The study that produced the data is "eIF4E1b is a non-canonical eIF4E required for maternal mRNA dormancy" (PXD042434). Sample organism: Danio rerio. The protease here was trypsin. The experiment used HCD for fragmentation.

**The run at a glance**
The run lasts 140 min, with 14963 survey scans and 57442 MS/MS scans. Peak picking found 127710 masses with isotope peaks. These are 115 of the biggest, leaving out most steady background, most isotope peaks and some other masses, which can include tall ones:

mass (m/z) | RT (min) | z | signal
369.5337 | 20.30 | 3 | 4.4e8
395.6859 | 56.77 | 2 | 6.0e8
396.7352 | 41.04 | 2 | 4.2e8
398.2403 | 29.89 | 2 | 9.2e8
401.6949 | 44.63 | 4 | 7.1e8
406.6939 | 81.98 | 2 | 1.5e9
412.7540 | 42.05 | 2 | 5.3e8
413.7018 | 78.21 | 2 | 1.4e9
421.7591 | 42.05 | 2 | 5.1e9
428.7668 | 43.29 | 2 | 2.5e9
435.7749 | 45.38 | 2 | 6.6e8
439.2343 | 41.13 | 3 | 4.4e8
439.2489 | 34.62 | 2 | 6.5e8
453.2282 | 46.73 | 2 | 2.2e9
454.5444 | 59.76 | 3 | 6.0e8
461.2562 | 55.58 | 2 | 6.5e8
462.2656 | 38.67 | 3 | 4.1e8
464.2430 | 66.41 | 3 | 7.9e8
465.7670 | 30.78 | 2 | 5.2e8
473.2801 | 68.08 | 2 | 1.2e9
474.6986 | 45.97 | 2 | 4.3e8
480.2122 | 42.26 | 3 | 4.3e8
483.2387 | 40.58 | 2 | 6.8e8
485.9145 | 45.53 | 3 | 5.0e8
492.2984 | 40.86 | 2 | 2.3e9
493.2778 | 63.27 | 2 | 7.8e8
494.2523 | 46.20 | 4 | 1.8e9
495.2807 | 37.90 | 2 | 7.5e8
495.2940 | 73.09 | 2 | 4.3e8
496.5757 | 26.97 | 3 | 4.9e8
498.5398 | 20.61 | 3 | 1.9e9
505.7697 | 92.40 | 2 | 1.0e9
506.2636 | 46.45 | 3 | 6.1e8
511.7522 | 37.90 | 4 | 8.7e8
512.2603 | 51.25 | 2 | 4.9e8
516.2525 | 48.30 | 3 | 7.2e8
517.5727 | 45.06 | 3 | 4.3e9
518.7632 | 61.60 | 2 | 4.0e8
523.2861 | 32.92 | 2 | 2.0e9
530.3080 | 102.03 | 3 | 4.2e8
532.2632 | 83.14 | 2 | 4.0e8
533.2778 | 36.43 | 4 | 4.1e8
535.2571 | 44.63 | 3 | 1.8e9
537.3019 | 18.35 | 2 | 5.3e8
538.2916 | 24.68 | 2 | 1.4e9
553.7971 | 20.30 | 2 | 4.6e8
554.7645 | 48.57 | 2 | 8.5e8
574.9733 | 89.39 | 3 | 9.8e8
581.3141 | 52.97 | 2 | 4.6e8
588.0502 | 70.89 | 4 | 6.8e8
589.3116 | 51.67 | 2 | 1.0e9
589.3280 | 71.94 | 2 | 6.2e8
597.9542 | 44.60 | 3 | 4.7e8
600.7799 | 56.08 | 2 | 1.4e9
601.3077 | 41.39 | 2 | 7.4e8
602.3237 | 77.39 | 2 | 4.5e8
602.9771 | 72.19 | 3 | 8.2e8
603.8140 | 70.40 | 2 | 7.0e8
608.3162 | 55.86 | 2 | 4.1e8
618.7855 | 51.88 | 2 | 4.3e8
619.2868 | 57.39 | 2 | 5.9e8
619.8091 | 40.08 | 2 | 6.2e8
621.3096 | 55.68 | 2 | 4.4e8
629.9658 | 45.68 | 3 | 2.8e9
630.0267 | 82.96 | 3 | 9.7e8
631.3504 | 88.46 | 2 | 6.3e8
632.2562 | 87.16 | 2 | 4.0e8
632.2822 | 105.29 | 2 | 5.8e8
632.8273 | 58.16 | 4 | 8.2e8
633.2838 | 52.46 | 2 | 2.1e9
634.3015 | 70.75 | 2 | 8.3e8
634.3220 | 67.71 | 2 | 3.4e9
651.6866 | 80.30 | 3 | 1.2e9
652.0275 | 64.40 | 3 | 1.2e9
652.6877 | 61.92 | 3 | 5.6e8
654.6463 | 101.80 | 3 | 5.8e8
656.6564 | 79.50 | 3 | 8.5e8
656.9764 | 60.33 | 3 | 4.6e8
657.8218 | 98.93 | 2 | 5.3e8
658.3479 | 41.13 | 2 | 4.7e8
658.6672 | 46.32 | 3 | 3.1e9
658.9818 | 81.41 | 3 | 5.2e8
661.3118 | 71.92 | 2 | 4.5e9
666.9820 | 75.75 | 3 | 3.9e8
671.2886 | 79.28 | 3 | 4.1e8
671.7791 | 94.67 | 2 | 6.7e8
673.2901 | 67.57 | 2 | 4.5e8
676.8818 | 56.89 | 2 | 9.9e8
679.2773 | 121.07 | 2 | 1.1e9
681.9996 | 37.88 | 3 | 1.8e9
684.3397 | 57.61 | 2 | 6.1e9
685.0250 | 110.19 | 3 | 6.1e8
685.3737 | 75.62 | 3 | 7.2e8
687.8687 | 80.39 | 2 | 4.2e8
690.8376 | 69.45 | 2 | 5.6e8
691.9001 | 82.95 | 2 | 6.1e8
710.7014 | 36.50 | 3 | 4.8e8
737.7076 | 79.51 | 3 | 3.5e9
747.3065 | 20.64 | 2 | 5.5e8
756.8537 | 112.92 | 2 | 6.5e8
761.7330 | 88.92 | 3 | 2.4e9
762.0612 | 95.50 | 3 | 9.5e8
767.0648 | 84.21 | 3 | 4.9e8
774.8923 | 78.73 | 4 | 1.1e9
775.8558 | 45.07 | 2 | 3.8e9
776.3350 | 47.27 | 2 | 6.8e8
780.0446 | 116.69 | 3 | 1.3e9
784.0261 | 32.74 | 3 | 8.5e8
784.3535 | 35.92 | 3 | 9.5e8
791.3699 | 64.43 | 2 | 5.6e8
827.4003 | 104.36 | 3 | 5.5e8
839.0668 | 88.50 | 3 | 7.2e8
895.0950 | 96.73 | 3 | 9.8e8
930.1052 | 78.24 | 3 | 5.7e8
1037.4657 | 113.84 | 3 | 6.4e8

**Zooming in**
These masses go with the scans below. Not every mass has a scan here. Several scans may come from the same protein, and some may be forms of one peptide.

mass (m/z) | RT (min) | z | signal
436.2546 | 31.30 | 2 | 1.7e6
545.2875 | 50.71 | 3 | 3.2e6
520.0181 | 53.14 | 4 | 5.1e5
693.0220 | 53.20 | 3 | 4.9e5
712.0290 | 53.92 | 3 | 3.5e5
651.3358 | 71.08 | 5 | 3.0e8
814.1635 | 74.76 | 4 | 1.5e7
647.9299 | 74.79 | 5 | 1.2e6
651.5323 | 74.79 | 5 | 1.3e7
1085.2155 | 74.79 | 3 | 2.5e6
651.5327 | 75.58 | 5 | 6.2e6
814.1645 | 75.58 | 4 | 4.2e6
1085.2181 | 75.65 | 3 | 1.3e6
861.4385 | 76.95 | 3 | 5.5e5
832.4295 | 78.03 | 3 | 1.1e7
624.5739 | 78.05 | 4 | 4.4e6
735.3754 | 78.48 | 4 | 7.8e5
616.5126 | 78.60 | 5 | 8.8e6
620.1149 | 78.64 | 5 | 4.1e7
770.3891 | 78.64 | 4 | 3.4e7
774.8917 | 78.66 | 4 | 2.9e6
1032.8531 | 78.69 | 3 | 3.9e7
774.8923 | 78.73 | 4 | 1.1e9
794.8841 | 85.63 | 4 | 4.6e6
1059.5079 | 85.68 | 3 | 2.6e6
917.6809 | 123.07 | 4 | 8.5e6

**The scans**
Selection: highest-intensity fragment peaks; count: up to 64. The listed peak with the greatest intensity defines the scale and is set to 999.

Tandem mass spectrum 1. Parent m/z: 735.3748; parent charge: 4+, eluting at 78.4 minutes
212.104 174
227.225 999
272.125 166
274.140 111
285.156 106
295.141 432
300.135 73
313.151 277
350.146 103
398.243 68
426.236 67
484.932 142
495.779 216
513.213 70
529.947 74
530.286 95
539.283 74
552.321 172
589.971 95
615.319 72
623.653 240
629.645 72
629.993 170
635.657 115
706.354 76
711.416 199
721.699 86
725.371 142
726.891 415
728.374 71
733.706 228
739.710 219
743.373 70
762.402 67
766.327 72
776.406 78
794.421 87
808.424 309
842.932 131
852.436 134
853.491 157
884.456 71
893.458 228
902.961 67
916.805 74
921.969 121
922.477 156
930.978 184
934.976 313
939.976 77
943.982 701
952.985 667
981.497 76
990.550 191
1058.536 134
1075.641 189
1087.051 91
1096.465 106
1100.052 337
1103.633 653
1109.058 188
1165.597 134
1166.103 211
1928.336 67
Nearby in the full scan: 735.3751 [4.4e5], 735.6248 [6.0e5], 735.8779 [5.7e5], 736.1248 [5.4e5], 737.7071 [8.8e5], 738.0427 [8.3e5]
Top candidate: RVILNDAAHLPHDYSTTPGGTLFSTTPG
Reliability: highly likely
Other contenders: none found
Source protein: Eukaryotic translation initiation factor 4E-binding protein 1 (eif4ebp1, Q6PFS8)
Peak labels:
mz,ion
212.10,int. PGG
274.14,y3
313.15,int. TPGG
350.15,int. PHD
426.24,int. PGGTL
484.93,b13+++
495.78,b9++
513.21,int. PHDY
539.28,b14+++
552.32,b10++
635.66,b17+++
711.42,b6
726.89,b13++
739.71,b21+++
808.42,b14++
842.93,b15-H2O++
853.49,b8
893.46,b16-H2O++
943.98,b17-H2O++
952.99,b17++
990.55,b9
1058.54,b20++
1075.64,a10
1100.05,b21-H2O++
1103.63,b10
1109.06,b21++
1165.60,b22++
1166.10,b22++ isotope

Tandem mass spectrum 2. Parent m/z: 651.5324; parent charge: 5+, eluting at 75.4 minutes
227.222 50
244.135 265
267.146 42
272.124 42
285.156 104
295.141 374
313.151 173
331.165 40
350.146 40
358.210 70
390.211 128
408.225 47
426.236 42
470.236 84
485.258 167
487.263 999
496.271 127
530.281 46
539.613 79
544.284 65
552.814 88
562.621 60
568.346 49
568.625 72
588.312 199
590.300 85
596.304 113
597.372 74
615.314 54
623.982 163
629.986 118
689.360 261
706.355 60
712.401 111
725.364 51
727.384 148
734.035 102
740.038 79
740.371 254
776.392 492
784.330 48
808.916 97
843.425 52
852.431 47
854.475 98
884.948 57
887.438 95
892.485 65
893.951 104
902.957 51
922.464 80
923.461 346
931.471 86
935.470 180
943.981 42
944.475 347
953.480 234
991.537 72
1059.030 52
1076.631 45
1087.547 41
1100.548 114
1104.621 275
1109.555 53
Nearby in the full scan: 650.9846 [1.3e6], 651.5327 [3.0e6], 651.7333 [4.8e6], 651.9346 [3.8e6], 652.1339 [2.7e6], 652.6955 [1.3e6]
Top candidate: RVILN[Deamidated]DAAHLPHDYSTTPGGTLFSTTPGGTR
Reliability: highly likely
Other contenders: none found
Source protein: Eukaryotic translation initiation factor 4E-binding protein 1 (eif4ebp1, Q6PFS8)
Peak labels:
mz,ion
244.14,y5++
313.15,int. TPGG
350.15,int. PHD
390.21,y4
426.24,int. PGGTL
470.24,y5-NH3
485.26,b13+++
487.26,y5
496.27,b9++
539.61,b14+++
552.81,b10++
568.63,b15+++
588.31,y6
597.37,b5
689.36,y7
706.36,b20+++
712.40,b6
727.38,b13++
740.04,b21+++
776.39,y8
808.92,b14++
843.43,b15-H2O++
852.43,b15++
854.48,b8
893.95,b16-H2O++
902.96,b16++
923.46,y9
944.48,b17-H2O++
953.48,b17++
991.54,b9
1059.03,b20++
1076.63,a10
1100.55,b21-H2O++
1104.62,b10
1109.56,b21++

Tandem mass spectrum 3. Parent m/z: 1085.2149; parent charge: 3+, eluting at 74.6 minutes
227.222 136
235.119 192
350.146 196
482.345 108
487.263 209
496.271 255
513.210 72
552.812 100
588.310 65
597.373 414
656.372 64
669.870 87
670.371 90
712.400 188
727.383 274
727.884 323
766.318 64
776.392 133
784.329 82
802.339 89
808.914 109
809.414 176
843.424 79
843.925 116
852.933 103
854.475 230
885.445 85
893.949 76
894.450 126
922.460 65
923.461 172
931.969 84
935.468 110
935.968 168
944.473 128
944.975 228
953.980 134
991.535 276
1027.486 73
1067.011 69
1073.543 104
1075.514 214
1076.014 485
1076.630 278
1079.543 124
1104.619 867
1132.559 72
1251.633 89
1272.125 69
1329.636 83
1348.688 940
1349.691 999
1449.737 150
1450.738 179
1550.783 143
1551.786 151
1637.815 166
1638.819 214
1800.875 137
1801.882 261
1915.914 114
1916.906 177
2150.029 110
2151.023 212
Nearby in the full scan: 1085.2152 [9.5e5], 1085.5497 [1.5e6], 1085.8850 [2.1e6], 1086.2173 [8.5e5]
Same neutral mass as scan 2, at another charge. Shared peaks include scan 2's b10, b10++, b13++, b14++, y5, y6, y8 and y9.
Top candidate: RVILN[Deamidated]DAAHLPHDYSTTPGGTLFSTTPGGTR
Reliability: almost certain
Other contenders: none found
Source protein: Eukaryotic translation initiation factor 4E-binding protein 1 (eif4ebp1, Q6PFS8)
Peak labels:
mz,ion
235.12,int. PH
350.15,int. PHD
482.35,b4
487.26,y5
496.27,b9++
513.21,int. PHDY
552.81,b10++
588.31,y6
597.37,b5
669.87,b12++
670.37,b12++ isotope
712.40,b6
727.38,b13++
727.88,b13++ isotope
776.39,y8
808.91,b14++
809.41,b14++ isotope
843.42,b15-H2O++
843.93,b15-NH3++
854.48,b8
893.95,b16-H2O++
894.45,b16-H2O++ isotope
923.46,y9
944.47,b17-H2O++
944.98,b17-H2O++ isotope
991.54,b9
1075.51,y21++
1076.01,y21++ isotope
1076.63,a10
1079.54,precursor-NH3+++
1104.62,b10
1251.63,y13
1348.69,y14
1349.69,y14 isotope
1449.74,y15
1450.74,y15 isotope
1550.78,y16
1551.79,y16 isotope
1637.82,y17
1638.82,y17 isotope
1800.88,y18
1801.88,y18 isotope
1915.91,y19
1916.91,y19 isotope
2150.03,y21
2151.02,y21 isotope

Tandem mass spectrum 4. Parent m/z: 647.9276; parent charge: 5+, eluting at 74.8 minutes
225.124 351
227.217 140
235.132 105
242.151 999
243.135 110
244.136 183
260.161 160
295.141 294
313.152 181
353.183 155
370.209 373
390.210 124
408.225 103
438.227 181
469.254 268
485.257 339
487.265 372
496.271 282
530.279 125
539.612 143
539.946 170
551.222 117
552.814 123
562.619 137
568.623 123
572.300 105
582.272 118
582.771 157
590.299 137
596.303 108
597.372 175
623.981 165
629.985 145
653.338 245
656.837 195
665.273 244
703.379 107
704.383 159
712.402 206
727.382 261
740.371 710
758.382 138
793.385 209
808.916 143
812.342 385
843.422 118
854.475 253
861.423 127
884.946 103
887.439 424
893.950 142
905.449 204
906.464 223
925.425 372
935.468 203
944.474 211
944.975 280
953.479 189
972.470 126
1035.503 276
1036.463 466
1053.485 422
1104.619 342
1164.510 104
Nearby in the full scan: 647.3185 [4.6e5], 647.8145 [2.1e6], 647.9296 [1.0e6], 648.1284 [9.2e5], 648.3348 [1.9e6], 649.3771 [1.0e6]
Top candidate: not identified

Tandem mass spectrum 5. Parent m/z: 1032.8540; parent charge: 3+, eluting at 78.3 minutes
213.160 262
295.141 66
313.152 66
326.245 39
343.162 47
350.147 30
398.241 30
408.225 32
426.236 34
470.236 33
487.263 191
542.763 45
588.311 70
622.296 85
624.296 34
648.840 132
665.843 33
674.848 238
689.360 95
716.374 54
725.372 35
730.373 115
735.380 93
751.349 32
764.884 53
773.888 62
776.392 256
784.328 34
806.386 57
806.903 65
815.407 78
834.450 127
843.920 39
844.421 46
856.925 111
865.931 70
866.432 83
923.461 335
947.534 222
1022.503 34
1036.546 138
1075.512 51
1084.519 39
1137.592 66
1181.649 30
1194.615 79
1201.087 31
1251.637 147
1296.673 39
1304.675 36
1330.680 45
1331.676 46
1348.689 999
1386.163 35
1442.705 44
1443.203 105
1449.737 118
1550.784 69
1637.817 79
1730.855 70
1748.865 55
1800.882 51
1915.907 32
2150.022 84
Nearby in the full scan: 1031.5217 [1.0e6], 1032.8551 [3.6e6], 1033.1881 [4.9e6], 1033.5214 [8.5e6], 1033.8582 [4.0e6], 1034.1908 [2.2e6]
Compared with scan 3, the neutral mass is about 157.08 Da lighter. The peaks in common include that scan's y14, y15, y16, y17, y18, y19, y21 and y21++. Shifted by that mass, divided by the ion's charge: that scan's b9 to 834.45 (b8 here), b10 to 947.53 (b9 here), b13++ to 648.84 (b12++ here), b14++ to 730.37 (b13++ here).
Top candidate: VILNDAAHLPHDYSTTPGGTLFSTTPGGTR
Reliability: almost certain
Other contenders: none found
Source protein: Eukaryotic translation initiation factor 4E-binding protein 1 (eif4ebp1, Q6PFS8)
Peak labels:
mz,ion
213.16,b2
313.15,int. TPGG
326.25,b3
343.16,int. LND
350.15,int. PHD
426.24,int. PGGTL
470.24,y5-NH3
487.26,y5
588.31,y6
648.84,b12++
665.84,y14-H2O++
674.85,y14++
689.36,y7
716.37,y15-H2O++
725.37,y15++
730.37,b13++
764.88,b14-H2O++
773.89,b14++
776.39,y8
815.41,b15-H2O++
834.45,b8
865.93,b16-H2O++
866.43,b16-H2O++ isotope
923.46,y9
947.53,b9
1022.50,b20-NH3++
1036.55,y10
1075.51,y21++
1137.59,y11
1181.65,b11
1194.62,y12
1251.64,y13
1296.67,b12
1330.68,y14-H2O
1331.68,y14-H2O isotope
1348.69,y14
1386.16,y27++
1442.71,y28++
1443.20,y28++ isotope
1449.74,y15
1550.78,y16
1637.82,y17
1730.86,b16-H2O
1748.87,b16
1800.88,y18
1915.91,y19
2150.02,y21

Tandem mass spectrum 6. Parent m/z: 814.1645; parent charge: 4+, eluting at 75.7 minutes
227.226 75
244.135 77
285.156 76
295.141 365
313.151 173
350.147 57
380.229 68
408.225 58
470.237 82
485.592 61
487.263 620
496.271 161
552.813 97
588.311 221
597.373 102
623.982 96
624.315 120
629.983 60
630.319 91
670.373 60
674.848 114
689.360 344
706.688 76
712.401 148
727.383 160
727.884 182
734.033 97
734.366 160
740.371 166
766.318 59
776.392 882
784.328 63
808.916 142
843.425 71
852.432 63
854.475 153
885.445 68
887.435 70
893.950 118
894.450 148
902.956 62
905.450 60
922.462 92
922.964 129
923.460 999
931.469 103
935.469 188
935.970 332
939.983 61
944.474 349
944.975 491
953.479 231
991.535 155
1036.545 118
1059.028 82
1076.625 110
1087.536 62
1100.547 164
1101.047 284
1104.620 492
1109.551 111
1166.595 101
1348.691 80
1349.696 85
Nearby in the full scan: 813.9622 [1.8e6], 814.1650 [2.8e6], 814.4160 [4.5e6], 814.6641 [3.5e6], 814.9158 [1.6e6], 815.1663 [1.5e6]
The same neutral mass as scan 2, in a different charge state and at about the same time. Shared peaks include that scan's b20++, b21++, y5, y5++, y6, y7, y8 and y9.
Top candidate: RVILN[Deamidated]DAAHLPHDYSTTPGGTLFSTTPGGTR
Reliability: highly likely
Other contenders: none found
Source protein: Eukaryotic translation initiation factor 4E-binding protein 1 (eif4ebp1, Q6PFS8)
Peak labels:
mz,ion
244.14,y5++
313.15,int. TPGG
350.15,int. PHD
470.24,y5-NH3
487.26,y5
496.27,b9++
552.81,b10++
588.31,y6
597.37,b5
674.85,y14++
689.36,y7
712.40,b6
727.38,b13++
727.88,b13++ isotope
776.39,y8
808.92,b14++
843.43,b15-H2O++
852.43,b15++
854.48,b8
893.95,b16-H2O++
894.45,b16-NH3++
902.96,b16++
905.45,y9-H2O
923.46,y9
944.47,b17-H2O++
944.98,b17-H2O++ isotope
953.48,b17++
991.54,b9
1036.55,y10
1059.03,b20++
1076.63,a10
1100.55,b21-H2O++
1101.05,b21-NH3++
1104.62,b10
1109.55,b21++
1348.69,y14
1349.70,y14 isotope

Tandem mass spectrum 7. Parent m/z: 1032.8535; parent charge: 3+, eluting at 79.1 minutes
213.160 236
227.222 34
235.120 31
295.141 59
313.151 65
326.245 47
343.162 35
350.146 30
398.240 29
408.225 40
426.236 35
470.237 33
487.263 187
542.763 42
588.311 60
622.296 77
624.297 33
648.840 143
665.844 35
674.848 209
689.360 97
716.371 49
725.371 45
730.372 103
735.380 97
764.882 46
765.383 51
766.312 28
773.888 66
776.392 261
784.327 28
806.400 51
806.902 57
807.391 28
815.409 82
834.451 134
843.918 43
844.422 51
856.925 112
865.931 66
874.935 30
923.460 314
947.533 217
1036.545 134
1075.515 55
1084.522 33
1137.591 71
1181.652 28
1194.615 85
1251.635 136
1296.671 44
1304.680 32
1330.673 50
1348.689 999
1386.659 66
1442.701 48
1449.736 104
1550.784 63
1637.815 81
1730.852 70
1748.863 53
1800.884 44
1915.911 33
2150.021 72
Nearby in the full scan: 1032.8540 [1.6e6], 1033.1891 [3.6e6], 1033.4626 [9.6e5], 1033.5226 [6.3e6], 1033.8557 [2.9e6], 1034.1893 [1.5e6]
Same precursor as scan 5. Recurring here: that scan's y15++, y16, y17, y18, y19, y21, y21++ and y28++.
Top candidate: VILNDAAHLPHDYSTTPGGTLFSTTPGGTR
Reliability: almost certain
Other contenders: none found
Source protein: Eukaryotic translation initiation factor 4E-binding protein 1 (eif4ebp1, Q6PFS8)
Peak labels:
mz,ion
213.16,b2
235.12,int. PH
313.15,int. TPGG
326.25,b3
343.16,int. LND
350.15,int. PHD
426.24,int. PGGTL
470.24,y5-NH3
487.26,y5
588.31,y6
648.84,b12++
665.84,y14-H2O++
674.85,y14++
689.36,y7
716.37,y15-H2O++
725.37,y15++
730.37,b13++
764.88,b14-H2O++
765.38,b14-H2O++ isotope
773.89,b14++
776.39,y8
815.41,b15-H2O++
834.45,b8
865.93,b16-H2O++
874.94,b16++
923.46,y9
947.53,b9
1036.55,y10
1075.52,y21++
1137.59,y11
1181.65,b11
1194.62,y12
1251.64,y13
1296.67,b12
1330.67,y14-H2O
1348.69,y14
1442.70,y28++
1449.74,y15
1550.78,y16
1637.82,y17
1730.85,b16-H2O
1748.86,b16
1800.88,y18
1915.91,y19
2150.02,y21

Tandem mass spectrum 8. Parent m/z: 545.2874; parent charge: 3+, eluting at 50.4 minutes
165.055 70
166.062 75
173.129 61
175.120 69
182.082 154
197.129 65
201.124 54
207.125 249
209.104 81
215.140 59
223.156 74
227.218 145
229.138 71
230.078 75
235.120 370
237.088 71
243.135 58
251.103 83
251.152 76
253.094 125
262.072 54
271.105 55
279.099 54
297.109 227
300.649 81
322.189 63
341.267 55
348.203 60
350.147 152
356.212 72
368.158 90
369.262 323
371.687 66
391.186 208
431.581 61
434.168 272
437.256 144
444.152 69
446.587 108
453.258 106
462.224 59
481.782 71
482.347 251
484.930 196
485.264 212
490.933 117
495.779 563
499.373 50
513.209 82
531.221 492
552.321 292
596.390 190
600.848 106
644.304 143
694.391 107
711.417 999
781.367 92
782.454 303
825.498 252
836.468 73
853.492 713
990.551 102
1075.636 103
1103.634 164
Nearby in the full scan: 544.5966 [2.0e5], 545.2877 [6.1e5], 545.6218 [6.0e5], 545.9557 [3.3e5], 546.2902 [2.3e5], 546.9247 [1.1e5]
Relative to scan 1, this peptide measures about 1304.63 Da lighter. The peaks in common include scan 1's b6, b8, b9, b9++, b10 and b10++.
Top candidate: RVILNDAAHLPHDY
Reliability: almost certain
Other contenders: none found
Source protein: Eukaryotic translation initiation factor 4E-binding protein 1 (eif4ebp1, Q6PFS8)
Peak labels:
mz,ion
182.08,y1
207.13,int. PH-CO
209.10,int. AH
223.16,int. HL-CO
230.08,int. ND
235.12,int. PH
251.15,int. HL
253.09,int. HD
279.10,y2-H2O
297.11,y2
322.19,int. AHL
341.27,a3
348.20,int. HLP
350.15,int. PHD
356.21,b6++
369.26,b3
391.19,y6++
434.17,y3
462.22,y8++
482.35,b4
485.26,int. HLPH
495.78,b9++
513.21,y4-H2O
531.22,y4
552.32,b10++
596.39,b5
600.85,b11++
644.30,y5
694.39,b6-NH3
711.42,b6
781.37,y6
782.45,b7
825.50,a8
836.47,b8-NH3
853.49,b8
990.55,b9
1075.64,a10
1103.63,b10

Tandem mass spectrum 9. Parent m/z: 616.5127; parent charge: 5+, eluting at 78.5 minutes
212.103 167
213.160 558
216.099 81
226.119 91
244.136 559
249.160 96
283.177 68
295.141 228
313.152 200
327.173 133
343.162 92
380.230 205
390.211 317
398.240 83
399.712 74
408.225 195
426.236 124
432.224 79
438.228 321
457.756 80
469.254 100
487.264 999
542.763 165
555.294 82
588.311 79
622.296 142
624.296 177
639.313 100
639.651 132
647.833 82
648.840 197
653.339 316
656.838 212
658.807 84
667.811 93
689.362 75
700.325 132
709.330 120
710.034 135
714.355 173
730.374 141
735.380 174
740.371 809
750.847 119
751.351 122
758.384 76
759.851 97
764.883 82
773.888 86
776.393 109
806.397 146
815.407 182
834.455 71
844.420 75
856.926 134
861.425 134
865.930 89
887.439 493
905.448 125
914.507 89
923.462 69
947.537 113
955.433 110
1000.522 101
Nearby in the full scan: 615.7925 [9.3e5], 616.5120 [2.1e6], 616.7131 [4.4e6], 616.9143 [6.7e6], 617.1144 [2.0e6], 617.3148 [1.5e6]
Top candidate: VILNDAAHLPHDYST[Dehydrated]TPGGTLFSTTPGGTR
Reliability: less likely
Other contenders: VILNDAAHLPHDYS[Dehydrated]TTPGGTLFSTTPGGTR (less likely)
Source protein: Eukaryotic translation initiation factor 4E-binding protein 1 (eif4ebp1, Q6PFS8), if the peptide is right
Peak labels, taking the likeliest candidate:
mz,ion
212.10,int. PGG
213.16,b2
216.10,int. GGT
244.14,y5++
313.15,int. TPGG
343.16,int. LND
390.21,y4
426.24,int. PGGTL
469.25,y5-H2O
487.26,y5
588.31,y6
648.84,b12++
689.36,y7
730.37,b13++
758.38,y8-H2O
764.88,b14-H2O++
773.89,b14++
776.39,y8
806.40,b15-H2O++
815.41,b15++
834.46,b8
856.93,b16-H2O++
865.93,b16++
905.45,y9-H2O
923.46,y9
947.54,b9

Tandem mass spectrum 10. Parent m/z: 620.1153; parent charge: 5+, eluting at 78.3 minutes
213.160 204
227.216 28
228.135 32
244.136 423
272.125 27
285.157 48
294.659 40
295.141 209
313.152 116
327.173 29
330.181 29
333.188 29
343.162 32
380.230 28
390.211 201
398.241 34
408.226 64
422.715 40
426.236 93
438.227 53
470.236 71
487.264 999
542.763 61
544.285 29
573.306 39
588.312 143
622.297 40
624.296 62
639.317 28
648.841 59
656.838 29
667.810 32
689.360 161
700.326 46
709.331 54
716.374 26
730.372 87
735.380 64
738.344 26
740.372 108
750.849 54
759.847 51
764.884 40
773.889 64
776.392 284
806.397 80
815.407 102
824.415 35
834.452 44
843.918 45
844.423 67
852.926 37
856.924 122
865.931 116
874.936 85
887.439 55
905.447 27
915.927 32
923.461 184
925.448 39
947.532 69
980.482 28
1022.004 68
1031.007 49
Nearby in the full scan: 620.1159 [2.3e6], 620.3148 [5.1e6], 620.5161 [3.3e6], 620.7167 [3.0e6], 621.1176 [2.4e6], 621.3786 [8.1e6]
The same neutral mass as scan 5, in a different charge state and at about the same time. The peaks in common include scan 5's b12++, b13++, b14++, y5, y6, y7, y8 and y9.
Top candidate: VILNDAAHLPHDYSTTPGGTLFSTTPGGTR
Reliability: almost certain
Other contenders: none found
Source protein: Eukaryotic translation initiation factor 4E-binding protein 1 (eif4ebp1, Q6PFS8)
Peak labels:
mz,ion
213.16,b2
228.14,int. LN
244.14,y5++
294.66,y6++
313.15,int. TPGG
333.19,y3
343.16,int. LND
390.21,y4
426.24,int. PGGTL
470.24,y5-NH3
487.26,y5
573.31,int. PGGTLF
588.31,y6
648.84,b12++
689.36,y7
716.37,y15-H2O++
730.37,b13++
764.88,b14-H2O++
773.89,b14++
776.39,y8
815.41,b15-H2O++
824.42,b15++
834.45,b8
865.93,b16-H2O++
874.94,b16++
905.45,y9-H2O
923.46,y9
947.53,b9
980.48,b19++
1022.00,b20-H2O++
1031.01,b20++

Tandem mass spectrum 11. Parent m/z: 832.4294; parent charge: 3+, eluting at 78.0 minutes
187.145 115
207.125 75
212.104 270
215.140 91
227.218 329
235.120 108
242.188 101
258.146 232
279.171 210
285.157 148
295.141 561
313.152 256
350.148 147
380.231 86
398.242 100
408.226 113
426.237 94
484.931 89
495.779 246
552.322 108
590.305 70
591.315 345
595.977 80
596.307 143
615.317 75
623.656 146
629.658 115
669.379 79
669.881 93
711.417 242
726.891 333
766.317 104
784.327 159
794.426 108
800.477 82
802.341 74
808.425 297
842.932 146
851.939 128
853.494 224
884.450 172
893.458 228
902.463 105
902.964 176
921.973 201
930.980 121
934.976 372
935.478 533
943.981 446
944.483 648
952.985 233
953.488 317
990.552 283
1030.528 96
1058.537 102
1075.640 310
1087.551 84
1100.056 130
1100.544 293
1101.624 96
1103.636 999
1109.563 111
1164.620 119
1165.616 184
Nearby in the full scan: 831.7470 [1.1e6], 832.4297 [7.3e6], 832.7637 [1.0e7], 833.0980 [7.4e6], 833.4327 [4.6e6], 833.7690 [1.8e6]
Compared with scan 1, the neutral mass is about 443.20 Da lighter. Recurring here: that scan's b9, b9++, b10, b10++, b13++, b14++, b17++ and b20++.
Top candidate: RVILNDAAHLPHDYSTTPGGTLF
Reliability: almost certain
Other contenders: none found
Source protein: Eukaryotic translation initiation factor 4E-binding protein 1 (eif4ebp1, Q6PFS8)
Peak labels:
mz,ion
187.15,int. TL-CO
207.13,int. PH-CO
212.10,int. PGG
215.14,int. TL
235.12,int. PH
279.17,y2
313.15,int. TPGG
350.15,int. PHD
426.24,int. PGGTL
495.78,b9++
552.32,b10++
591.32,y6
669.38,b12++
669.88,b12++ isotope
711.42,b6
726.89,b13++
808.43,b14++
842.93,b15-H2O++
851.94,b15++
853.49,b8
893.46,b16-H2O++
902.46,b16++
902.96,b16++ isotope
943.98,b17-H2O++
944.48,b17-NH3++
952.99,b17++
953.49,b17++ isotope
990.55,b9
1058.54,b20++
1075.64,a10
1100.06,b21-H2O++
1100.54,b21-NH3++
1103.64,b10

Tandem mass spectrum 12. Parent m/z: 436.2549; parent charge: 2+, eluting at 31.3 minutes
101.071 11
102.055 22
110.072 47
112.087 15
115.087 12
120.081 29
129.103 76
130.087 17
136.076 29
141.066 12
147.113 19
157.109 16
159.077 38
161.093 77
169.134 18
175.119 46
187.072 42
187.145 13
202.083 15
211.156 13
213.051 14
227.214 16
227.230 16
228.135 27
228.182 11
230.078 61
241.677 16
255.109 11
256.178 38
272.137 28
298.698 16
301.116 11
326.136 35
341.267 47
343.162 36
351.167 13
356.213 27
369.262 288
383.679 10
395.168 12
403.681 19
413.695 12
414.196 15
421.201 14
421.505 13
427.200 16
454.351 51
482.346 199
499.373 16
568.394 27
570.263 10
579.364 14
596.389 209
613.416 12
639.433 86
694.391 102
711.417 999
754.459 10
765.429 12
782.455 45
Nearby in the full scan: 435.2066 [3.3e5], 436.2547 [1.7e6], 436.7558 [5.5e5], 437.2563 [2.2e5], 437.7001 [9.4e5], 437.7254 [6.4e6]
Relative to scan 8, the neutral mass is about 762.35 Da lighter. The peaks in common include that scan's b3, b4, b5, b6, b6++ and b7.
Top candidate: RVILNDAA
Reliability: almost certain
Other contenders: none found
Source protein: Eukaryotic translation initiation factor 4E-binding protein 1 (eif4ebp1, Q6PFS8)
Peak labels:
mz,ion
112.09,imm R-NH3
159.08,int. DA-CO
161.09,y2
187.07,int. DA
202.08,int. ND-CO
228.14,int. LN
228.18,a2
230.08,int. ND
241.68,b4++
256.18,b2
298.70,b5++
301.12,int. NDA
341.27,a3
343.16,int. LND
356.21,b6++
369.26,b3
414.20,int. LNDA
454.35,a4
482.35,b4
568.39,a5
579.36,b5-NH3
596.39,b5
694.39,b6-NH3
711.42,b6
754.46,a7
765.43,b7-NH3
782.46,b7

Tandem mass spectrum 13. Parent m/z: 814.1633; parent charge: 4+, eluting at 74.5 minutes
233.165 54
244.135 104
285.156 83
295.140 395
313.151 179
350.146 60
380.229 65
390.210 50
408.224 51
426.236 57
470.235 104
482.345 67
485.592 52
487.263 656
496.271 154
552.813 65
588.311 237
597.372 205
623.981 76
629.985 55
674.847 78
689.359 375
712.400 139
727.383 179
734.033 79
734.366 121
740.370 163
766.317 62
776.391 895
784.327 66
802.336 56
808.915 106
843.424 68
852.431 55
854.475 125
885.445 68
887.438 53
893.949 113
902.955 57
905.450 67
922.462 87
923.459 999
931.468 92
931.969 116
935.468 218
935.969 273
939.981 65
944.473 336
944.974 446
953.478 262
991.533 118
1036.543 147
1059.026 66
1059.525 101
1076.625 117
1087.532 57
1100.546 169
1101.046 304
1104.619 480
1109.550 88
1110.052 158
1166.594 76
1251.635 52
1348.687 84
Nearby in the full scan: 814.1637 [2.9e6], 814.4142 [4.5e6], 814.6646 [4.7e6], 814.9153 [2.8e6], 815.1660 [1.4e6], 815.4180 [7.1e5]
The same neutral mass as scan 3, at another charge and at about the same time. Shared peaks include that scan's b13++, b14++, y5, y6, y8, y9, y13 and y14.
Top candidate: RVILN[Deamidated]DAAHLPHDYSTTPGGTLFSTTPGGTR
Reliability: almost certain
Other contenders: none found
Source protein: Eukaryotic translation initiation factor 4E-binding protein 1 (eif4ebp1, Q6PFS8)
Peak labels:
mz,ion
233.17,b4-NH3++
244.14,y5++
313.15,int. TPGG
350.15,int. PHD
390.21,y4
426.24,int. PGGTL
470.24,y5-NH3
482.35,b4
487.26,y5
496.27,b9++
552.81,b10++
588.31,y6
597.37,b5
674.85,y14++
689.36,y7
712.40,b6
727.38,b13++
776.39,y8
808.92,b14++
843.42,b15-H2O++
852.43,b15++
854.48,b8
893.95,b16-H2O++
902.96,b16++
905.45,y9-H2O
923.46,y9
944.47,b17-H2O++
944.97,b17-H2O++ isotope
953.48,b17++
991.53,b9
1036.54,y10
1059.03,b20++
1059.53,b20++ isotope
1076.63,a10
1100.55,b21-H2O++
1101.05,b21-NH3++
1104.62,b10
1109.55,b21++
1110.05,b21++ isotope
1251.64,y13
1348.69,y14

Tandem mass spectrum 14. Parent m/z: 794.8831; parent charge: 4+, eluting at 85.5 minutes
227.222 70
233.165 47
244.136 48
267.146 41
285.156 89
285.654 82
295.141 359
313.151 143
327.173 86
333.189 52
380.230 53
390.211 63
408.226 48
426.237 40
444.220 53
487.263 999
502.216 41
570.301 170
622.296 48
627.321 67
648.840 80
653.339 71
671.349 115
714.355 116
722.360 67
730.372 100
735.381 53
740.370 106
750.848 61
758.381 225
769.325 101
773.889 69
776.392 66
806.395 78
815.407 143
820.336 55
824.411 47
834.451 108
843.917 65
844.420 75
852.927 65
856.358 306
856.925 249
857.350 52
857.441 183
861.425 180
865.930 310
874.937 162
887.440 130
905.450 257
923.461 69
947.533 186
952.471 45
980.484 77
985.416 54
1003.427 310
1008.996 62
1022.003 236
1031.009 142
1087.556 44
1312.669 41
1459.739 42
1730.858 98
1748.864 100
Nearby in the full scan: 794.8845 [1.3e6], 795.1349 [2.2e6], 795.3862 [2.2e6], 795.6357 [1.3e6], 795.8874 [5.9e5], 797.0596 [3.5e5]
Against scan 5, the neutral mass is about 79.96 Da heavier. Recurring here: that scan's b8, b9, b12++, b13++, b14++, b16 and y5. Shifted by that mass: that scan's y7 to 769.33, y8 to 856.36, y9 to 1003.43.
Top candidate: VILNDAAHLPHDYSTTPGGTLFSTT[Phospho]PGGTR
Reliability: almost certain
Other contenders: none found
Source protein: Eukaryotic translation initiation factor 4E-binding protein 1 (eif4ebp1, Q6PFS8)
Peak labels:
mz,ion
244.14,y5++
285.65,y6-H3PO4++
313.15,int. TPGG
333.19,y3
390.21,y4
426.24,int. PGGTL
487.26,y5
502.22,y9++
570.30,y6-H3PO4
648.84,b12++
671.35,y7-H3PO4
730.37,b13++
758.38,y8-H3PO4
769.33,y7
773.89,b14++
815.41,b15-H2O++
824.41,b15++
834.45,b8
856.36,y8
865.93,b16-H2O++
874.94,b16++
905.45,y9-H3PO4
923.46,b17++
947.53,b9
980.48,b19++
985.42,y9-H2O
1003.43,y9
1022.00,b20-H2O++
1031.01,b20++
1087.56,b21++
1459.74,b13
1730.86,b16-H2O
1748.86,b16

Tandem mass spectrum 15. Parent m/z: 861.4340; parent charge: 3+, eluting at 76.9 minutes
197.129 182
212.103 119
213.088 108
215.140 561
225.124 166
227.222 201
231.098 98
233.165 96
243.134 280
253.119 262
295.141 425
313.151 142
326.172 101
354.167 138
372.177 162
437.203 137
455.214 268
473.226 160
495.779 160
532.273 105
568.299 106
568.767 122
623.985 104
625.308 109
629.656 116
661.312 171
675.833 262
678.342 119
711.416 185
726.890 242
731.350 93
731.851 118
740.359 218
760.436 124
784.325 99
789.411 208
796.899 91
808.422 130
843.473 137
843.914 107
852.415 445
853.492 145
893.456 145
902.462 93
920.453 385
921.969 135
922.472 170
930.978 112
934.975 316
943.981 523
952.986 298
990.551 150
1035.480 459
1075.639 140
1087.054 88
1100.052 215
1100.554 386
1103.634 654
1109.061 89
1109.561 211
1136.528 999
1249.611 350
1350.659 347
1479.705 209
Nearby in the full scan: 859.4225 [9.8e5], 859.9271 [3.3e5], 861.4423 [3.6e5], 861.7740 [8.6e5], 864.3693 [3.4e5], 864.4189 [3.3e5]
Against scan 11, the neutral mass is about 87.01 Da heavier. Shared peaks include that scan's b8, b9, b9++, b10, b13++, b14++, b16++ and b17++. Shifted by that mass: that scan's y6 to 678.34 (y7 here).
Top candidate: RVILNDAAHLPHDYSTTPGGTLFS
Reliability: highly likely
Other contenders: none found
Source protein: Eukaryotic translation initiation factor 4E-binding protein 1 (eif4ebp1, Q6PFS8)
Peak labels:
mz,ion
212.10,int. PGG
233.17,b4-NH3++
253.12,y2
313.15,int. TPGG
495.78,b9++
678.34,y7
711.42,b6
726.89,b13++
808.42,b14++
853.49,b8
893.46,b16-H2O++
902.46,b16++
943.98,b17-H2O++
952.99,b17++
990.55,b9
1075.64,a10
1100.05,b21-H2O++
1100.55,b21-NH3++
1103.63,b10
1109.06,b21++
1109.56,b21++ isotope

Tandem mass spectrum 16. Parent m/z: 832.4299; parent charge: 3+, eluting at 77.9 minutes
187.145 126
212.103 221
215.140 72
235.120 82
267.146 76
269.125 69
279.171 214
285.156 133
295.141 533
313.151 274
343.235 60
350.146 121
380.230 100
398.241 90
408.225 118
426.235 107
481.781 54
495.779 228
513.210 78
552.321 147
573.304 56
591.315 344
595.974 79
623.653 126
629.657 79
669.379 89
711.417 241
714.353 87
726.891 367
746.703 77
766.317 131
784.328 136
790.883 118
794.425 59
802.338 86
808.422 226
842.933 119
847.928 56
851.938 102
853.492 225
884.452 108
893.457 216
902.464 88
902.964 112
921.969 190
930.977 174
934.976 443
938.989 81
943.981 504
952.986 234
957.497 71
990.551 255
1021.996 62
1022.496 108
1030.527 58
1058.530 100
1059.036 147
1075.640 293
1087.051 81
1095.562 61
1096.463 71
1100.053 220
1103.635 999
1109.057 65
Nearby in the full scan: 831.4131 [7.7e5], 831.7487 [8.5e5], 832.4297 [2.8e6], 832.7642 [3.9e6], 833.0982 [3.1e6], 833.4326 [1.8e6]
The same precursor as scan 11 and at about the same time. Shared peaks include scan 11's b13++, b14++, b15++, b16++, b17++, b20++, y2 and y6.
Top candidate: RVILNDAAHLPHDYSTTPGGTLF
Reliability: almost certain
Other contenders: none found
Source protein: Eukaryotic translation initiation factor 4E-binding protein 1 (eif4ebp1, Q6PFS8)
Peak labels:
mz,ion
187.15,int. TL-CO
212.10,int. PGG
215.14,int. TL
235.12,int. PH
279.17,y2
313.15,int. TPGG
350.15,int. PHD
426.24,int. PGGTL
495.78,b9++
513.21,int. PHDY
552.32,b10++
573.30,y6-H2O
591.32,y6
669.38,b12++
711.42,b6
726.89,b13++
808.42,b14++
842.93,b15-H2O++
851.94,b15++
853.49,b8
893.46,b16-H2O++
902.46,b16++
902.96,b16++ isotope
943.98,b17-H2O++
952.99,b17++
990.55,b9
1058.53,b20++
1059.04,b20++ isotope
1075.64,a10
1100.05,b21-H2O++
1103.64,b10
1109.06,b21++

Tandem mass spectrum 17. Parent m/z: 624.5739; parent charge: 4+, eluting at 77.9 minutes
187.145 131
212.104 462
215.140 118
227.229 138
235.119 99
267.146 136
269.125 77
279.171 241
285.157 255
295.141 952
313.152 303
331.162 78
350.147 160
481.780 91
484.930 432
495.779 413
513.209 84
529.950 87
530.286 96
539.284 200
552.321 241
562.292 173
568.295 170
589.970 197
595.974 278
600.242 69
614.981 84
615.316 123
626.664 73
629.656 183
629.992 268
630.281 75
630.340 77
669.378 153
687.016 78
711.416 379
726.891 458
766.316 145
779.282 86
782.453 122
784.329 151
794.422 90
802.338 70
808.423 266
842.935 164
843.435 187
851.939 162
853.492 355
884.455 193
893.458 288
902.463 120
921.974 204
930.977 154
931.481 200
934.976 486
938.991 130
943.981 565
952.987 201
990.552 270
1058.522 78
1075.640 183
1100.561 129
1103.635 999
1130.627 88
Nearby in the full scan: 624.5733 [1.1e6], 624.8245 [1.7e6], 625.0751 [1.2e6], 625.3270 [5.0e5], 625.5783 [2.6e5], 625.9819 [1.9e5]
Same neutral mass as scan 11, in a different charge state and at about the same time. The peaks in common include that scan's b10++, b12++, b13++, b14++, b15++, b16++, b17++ and y2.
Top candidate: RVILNDAAHLPHDYSTTPGGTLF
Reliability: almost certain
Other contenders: none found
Source protein: Eukaryotic translation initiation factor 4E-binding protein 1 (eif4ebp1, Q6PFS8)
Peak labels:
mz,ion
187.15,int. TL-CO
212.10,int. PGG
215.14,int. TL
235.12,int. PH
279.17,y2
313.15,int. TPGG
350.15,int. PHD
484.93,b13+++
495.78,b9++
513.21,int. PHDY
539.28,b14+++
552.32,b10++
568.30,b15+++
600.24,int. PHDYS
669.38,b12++
687.02,b19+++
711.42,b6
726.89,b13++
782.45,b7
808.42,b14++
842.94,b15-H2O++
843.44,b15-H2O++ isotope
851.94,b15++
853.49,b8
893.46,b16-H2O++
902.46,b16++
943.98,b17-H2O++
952.99,b17++
990.55,b9
1075.64,a10
1103.64,b10

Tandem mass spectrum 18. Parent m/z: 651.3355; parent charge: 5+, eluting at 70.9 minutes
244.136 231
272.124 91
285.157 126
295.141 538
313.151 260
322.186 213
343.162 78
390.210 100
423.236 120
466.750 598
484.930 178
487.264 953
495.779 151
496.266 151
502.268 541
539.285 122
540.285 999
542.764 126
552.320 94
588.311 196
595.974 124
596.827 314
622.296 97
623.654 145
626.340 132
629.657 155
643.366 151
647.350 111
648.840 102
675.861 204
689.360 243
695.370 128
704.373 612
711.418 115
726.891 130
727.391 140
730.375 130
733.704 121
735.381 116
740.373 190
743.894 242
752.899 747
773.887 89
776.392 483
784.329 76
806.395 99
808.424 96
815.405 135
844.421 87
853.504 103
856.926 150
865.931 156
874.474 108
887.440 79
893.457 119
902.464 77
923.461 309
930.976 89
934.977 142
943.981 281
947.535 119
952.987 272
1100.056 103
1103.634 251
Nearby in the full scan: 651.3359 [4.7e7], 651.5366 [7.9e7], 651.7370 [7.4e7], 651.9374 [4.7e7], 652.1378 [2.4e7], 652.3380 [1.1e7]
Top candidate: no peptide assigned

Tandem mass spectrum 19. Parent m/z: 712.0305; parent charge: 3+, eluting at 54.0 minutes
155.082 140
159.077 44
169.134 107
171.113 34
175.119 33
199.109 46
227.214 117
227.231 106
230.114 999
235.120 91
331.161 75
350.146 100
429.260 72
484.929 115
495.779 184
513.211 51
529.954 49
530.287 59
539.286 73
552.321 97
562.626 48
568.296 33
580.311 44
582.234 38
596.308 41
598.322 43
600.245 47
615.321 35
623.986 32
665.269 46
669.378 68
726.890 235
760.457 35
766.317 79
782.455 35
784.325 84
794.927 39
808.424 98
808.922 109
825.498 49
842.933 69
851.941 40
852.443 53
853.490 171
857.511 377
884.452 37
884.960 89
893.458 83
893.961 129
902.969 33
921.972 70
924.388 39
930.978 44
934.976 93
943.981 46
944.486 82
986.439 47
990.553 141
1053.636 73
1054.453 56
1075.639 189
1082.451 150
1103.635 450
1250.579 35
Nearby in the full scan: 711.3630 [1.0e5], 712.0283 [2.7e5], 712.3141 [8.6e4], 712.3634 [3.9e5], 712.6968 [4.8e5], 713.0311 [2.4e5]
Against scan 11, the neutral mass is about 361.20 Da lighter. Recurring here: that scan's b9, b9++, b10, b10++, b12++, b13++, b14++ and b15++. Shifted by that mass: scan 11's y6 to 230.11 (y3 here).
Top candidate: RVILNDAAHLPHDYSTTPGG
Reliability: almost certain
Other contenders: none found
Source protein: Eukaryotic translation initiation factor 4E-binding protein 1 (eif4ebp1, Q6PFS8)
Peak labels:
mz,ion
155.08,int. PG
171.11,int. TP-CO
199.11,int. TP
230.11,y3
235.12,int. PH
331.16,y4
350.15,int. PHD
495.78,b9++
513.21,int. PHDY
552.32,b10++
600.25,int. PHDYS
669.38,b12++
726.89,b13++
782.46,b7
808.42,b14++
808.92,b14++ isotope
825.50,a8
842.93,b15-H2O++
851.94,b15++
852.44,b15++ isotope
853.49,b8
893.46,b16-H2O++
893.96,b16-H2O++ isotope
943.98,b17-H2O++
944.49,b17-H2O++ isotope
990.55,b9
1075.64,a10
1103.64,b10

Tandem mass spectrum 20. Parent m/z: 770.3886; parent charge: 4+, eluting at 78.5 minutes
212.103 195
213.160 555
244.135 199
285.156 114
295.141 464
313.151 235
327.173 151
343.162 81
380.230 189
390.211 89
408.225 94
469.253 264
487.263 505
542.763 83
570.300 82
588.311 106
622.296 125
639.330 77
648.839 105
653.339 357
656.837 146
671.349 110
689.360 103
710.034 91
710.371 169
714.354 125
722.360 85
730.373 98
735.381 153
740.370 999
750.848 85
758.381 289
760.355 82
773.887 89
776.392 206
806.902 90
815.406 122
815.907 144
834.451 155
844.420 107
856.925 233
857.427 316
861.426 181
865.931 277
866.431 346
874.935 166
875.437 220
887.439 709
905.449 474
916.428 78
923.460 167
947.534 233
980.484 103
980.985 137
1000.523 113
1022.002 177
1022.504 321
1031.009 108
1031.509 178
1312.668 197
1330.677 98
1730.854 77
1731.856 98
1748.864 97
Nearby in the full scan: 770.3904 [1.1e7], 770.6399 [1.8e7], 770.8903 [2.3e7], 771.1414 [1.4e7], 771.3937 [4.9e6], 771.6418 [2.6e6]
Top candidate: none found

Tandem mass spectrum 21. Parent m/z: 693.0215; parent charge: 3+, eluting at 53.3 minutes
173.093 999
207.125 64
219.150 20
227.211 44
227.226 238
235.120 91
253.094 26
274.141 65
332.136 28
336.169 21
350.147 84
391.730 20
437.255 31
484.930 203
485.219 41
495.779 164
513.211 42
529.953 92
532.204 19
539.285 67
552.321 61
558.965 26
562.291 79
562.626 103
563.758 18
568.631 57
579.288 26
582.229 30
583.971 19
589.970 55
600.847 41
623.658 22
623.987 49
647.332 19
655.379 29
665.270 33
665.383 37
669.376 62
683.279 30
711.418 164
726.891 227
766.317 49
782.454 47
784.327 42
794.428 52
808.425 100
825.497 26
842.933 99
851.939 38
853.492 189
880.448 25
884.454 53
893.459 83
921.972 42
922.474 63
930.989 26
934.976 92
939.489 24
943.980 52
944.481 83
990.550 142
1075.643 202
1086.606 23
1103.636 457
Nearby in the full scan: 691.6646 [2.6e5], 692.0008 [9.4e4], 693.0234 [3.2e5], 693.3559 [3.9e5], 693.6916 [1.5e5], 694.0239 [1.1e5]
Compared with scan 19, this peptide measures about 57.03 Da lighter. Shared peaks include scan 19's b9, b9++, b10, b10++, b12++, b13++, b14++ and b15++. Moved by the same mass: scan 19's y3 to 173.09 (y2 here), y4 to 274.14 (y3 here).
Top candidate: RVILNDAAHLPHDYSTTPG
Reliability: almost certain
Other contenders: none found
Source protein: Eukaryotic translation initiation factor 4E-binding protein 1 (eif4ebp1, Q6PFS8)
Peak labels:
mz,ion
173.09,y2
207.13,int. PH-CO
235.12,int. PH
253.09,int. HD
274.14,y3
350.15,int. PHD
391.73,b7++
495.78,b9++
513.21,int. PHDY
552.32,b10++
600.85,b11++
669.38,b12++
711.42,b6
726.89,b13++
782.45,b7
808.43,b14++
825.50,a8
842.93,b15-H2O++
851.94,b15++
853.49,b8
893.46,b16-H2O++
943.98,b17-H2O++
944.48,b17-NH3++
990.55,b9
1075.64,a10
1086.61,b10-NH3
1103.64,b10

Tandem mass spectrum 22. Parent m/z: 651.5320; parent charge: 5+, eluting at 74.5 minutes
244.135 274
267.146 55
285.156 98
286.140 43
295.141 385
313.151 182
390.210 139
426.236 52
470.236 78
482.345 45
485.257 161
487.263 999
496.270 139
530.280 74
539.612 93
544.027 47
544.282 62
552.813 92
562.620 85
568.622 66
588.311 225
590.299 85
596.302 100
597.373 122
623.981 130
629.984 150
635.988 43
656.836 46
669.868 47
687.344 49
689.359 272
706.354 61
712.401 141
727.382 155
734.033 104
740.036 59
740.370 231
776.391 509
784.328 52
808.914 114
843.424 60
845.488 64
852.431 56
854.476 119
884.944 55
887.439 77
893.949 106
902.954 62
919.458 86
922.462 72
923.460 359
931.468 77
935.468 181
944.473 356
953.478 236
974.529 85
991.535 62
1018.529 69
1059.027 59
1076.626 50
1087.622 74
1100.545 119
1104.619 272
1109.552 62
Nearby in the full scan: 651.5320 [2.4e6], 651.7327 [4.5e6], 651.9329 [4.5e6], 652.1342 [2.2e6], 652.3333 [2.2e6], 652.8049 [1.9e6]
The same neutral mass as scan 13, in a different charge state and at about the same time. The peaks in common include scan 13's b21++, y4, y5, y5++, y6, y7, y8 and y9.
Top candidate: RVILN[Deamidated]DAAHLPHDYSTTPGGTLFSTTPGGTR
Reliability: almost certain
Other contenders: none found
Source protein: Eukaryotic translation initiation factor 4E-binding protein 1 (eif4ebp1, Q6PFS8)
Peak labels:
mz,ion
244.14,y5++
313.15,int. TPGG
390.21,y4
426.24,int. PGGTL
470.24,y5-NH3
482.35,b4
485.26,b13+++
487.26,y5
496.27,b9++
539.61,b14+++
552.81,b10++
568.62,b15+++
588.31,y6
597.37,b5
635.99,b17+++
669.87,b12++
687.34,b19+++
689.36,y7
706.35,b20+++
712.40,b6
727.38,b13++
740.04,b21+++
776.39,y8
808.91,b14++
843.42,b15-H2O++
852.43,b15++
854.48,b8
893.95,b16-H2O++
902.95,b16++
923.46,y9
944.47,b17-H2O++
953.48,b17++
991.54,b9
1018.53,y10-H2O
1059.03,b20++
1076.63,a10
1100.55,b21-H2O++
1104.62,b10
1109.55,b21++

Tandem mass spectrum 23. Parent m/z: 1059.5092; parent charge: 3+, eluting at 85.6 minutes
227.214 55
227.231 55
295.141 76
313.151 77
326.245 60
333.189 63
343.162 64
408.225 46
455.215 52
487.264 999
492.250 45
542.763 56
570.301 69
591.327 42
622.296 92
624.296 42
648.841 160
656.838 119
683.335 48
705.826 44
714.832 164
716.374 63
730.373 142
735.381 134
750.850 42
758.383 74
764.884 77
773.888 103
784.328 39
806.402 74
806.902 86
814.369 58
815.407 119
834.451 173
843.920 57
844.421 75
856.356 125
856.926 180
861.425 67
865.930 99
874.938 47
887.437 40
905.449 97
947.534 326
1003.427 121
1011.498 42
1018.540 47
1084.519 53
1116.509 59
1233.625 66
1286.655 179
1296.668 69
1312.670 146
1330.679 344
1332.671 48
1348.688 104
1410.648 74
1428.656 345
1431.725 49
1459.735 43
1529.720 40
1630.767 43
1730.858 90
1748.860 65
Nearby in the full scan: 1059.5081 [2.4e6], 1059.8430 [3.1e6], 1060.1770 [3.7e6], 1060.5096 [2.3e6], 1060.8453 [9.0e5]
Same neutral mass as scan 14, at another charge and at about the same time. Shared peaks include that scan's b13++, b14++, b16, b16++, y3, y5, y8 and y9.
Top candidate: VILNDAAHLPHDYSTTPGGTLFSTT[Phospho]PGGTR
Reliability: highly likely
Other contenders: none found
Source protein: Eukaryotic translation initiation factor 4E-binding protein 1 (eif4ebp1, Q6PFS8)
Peak labels:
mz,ion
313.15,int. TPGG
326.25,b3
333.19,y3
343.16,int. LND
487.26,y5
570.30,y6-H3PO4
591.33,b11++
648.84,b12++
705.83,y14-H2O++
714.83,y14++
716.37,y15-H3PO4++
730.37,b13++
758.38,y8-H3PO4
764.88,b14-H2O++
773.89,b14++
815.41,b15-H2O++
834.45,b8
856.36,y8
865.93,b16-H2O++
874.94,b16++
905.45,y9-H3PO4
947.53,b9
1003.43,y9
1018.54,y10-H3PO4
1116.51,y10
1233.63,y13-H3PO4
1296.67,b12
1330.68,y14-H3PO4
1410.65,y14-H2O
1428.66,y14
1431.73,y15-H3PO4
1459.74,b13
1730.86,b16-H2O
1748.86,b16

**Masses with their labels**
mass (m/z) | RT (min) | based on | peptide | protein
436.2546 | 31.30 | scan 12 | RVILNDAA | eif4ebp1
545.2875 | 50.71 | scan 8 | RVILNDAAHLPHDY | eif4ebp1
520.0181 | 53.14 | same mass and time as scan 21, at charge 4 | RVILNDAAHLPHDYSTTPG | eif4ebp1
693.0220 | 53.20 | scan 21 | RVILNDAAHLPHDYSTTPG | eif4ebp1
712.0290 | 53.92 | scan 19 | RVILNDAAHLPHDYSTTPGG | eif4ebp1
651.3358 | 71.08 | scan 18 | unlabelled | -
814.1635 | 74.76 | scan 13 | RVILN[Deamidated]DAAHLPHDYSTTPGGTLFSTTPGGTR | eif4ebp1
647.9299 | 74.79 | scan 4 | unlabelled | -
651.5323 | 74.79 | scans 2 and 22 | RVILN[Deamidated]DAAHLPHDYSTTPGGTLFSTTPGGTR | eif4ebp1
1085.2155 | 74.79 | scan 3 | RVILN[Deamidated]DAAHLPHDYSTTPGGTLFSTTPGGTR | eif4ebp1
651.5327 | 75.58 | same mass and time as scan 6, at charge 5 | RVILN[Deamidated]DAAHLPHDYSTTPGGTLFSTTPGGTR | eif4ebp1
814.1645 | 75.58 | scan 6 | RVILN[Deamidated]DAAHLPHDYSTTPGGTLFSTTPGGTR | eif4ebp1
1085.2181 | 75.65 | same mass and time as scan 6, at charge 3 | RVILN[Deamidated]DAAHLPHDYSTTPGGTLFSTTPGGTR | eif4ebp1
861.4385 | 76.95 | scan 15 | RVILNDAAHLPHDYSTTPGGTLFS | eif4ebp1
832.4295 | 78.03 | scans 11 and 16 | RVILNDAAHLPHDYSTTPGGTLF | eif4ebp1
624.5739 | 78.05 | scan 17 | RVILNDAAHLPHDYSTTPGGTLF | eif4ebp1
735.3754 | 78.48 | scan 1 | RVILNDAAHLPHDYSTTPGGTLFSTTPG | eif4ebp1
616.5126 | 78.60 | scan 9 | VILNDAAHLPHDYST[Dehydrated]TPGGTLFSTTPGGTR (only a guess) | eif4ebp1, if the peptide is right
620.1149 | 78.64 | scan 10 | VILNDAAHLPHDYSTTPGGTLFSTTPGGTR | eif4ebp1
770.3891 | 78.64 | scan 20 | unlabelled | -
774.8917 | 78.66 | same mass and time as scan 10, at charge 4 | VILNDAAHLPHDYSTTPGGTLFSTTPGGTR | eif4ebp1
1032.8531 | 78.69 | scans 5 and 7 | VILNDAAHLPHDYSTTPGGTLFSTTPGGTR | eif4ebp1
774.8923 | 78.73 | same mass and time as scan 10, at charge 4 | VILNDAAHLPHDYSTTPGGTLFSTTPGGTR | eif4ebp1
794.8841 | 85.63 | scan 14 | VILNDAAHLPHDYSTTPGGTLFSTT[Phospho]PGGTR | eif4ebp1
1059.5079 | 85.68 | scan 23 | VILNDAAHLPHDYSTTPGGTLFSTT[Phospho]PGGTR | eif4ebp1
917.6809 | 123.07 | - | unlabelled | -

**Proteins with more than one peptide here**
- Scans 1, 2, 3, 5, 6, 7, 8, 10, 11, 12, 13, 14, 15, 16, 17, 19, 21, 22 and 23: 9 peptides of Eukaryotic translation initiation factor 4E-binding protein 1 (eif4ebp1, Q6PFS8). These scans cover residues 18-48 of its 120 residues. Scan 9 may belong here too.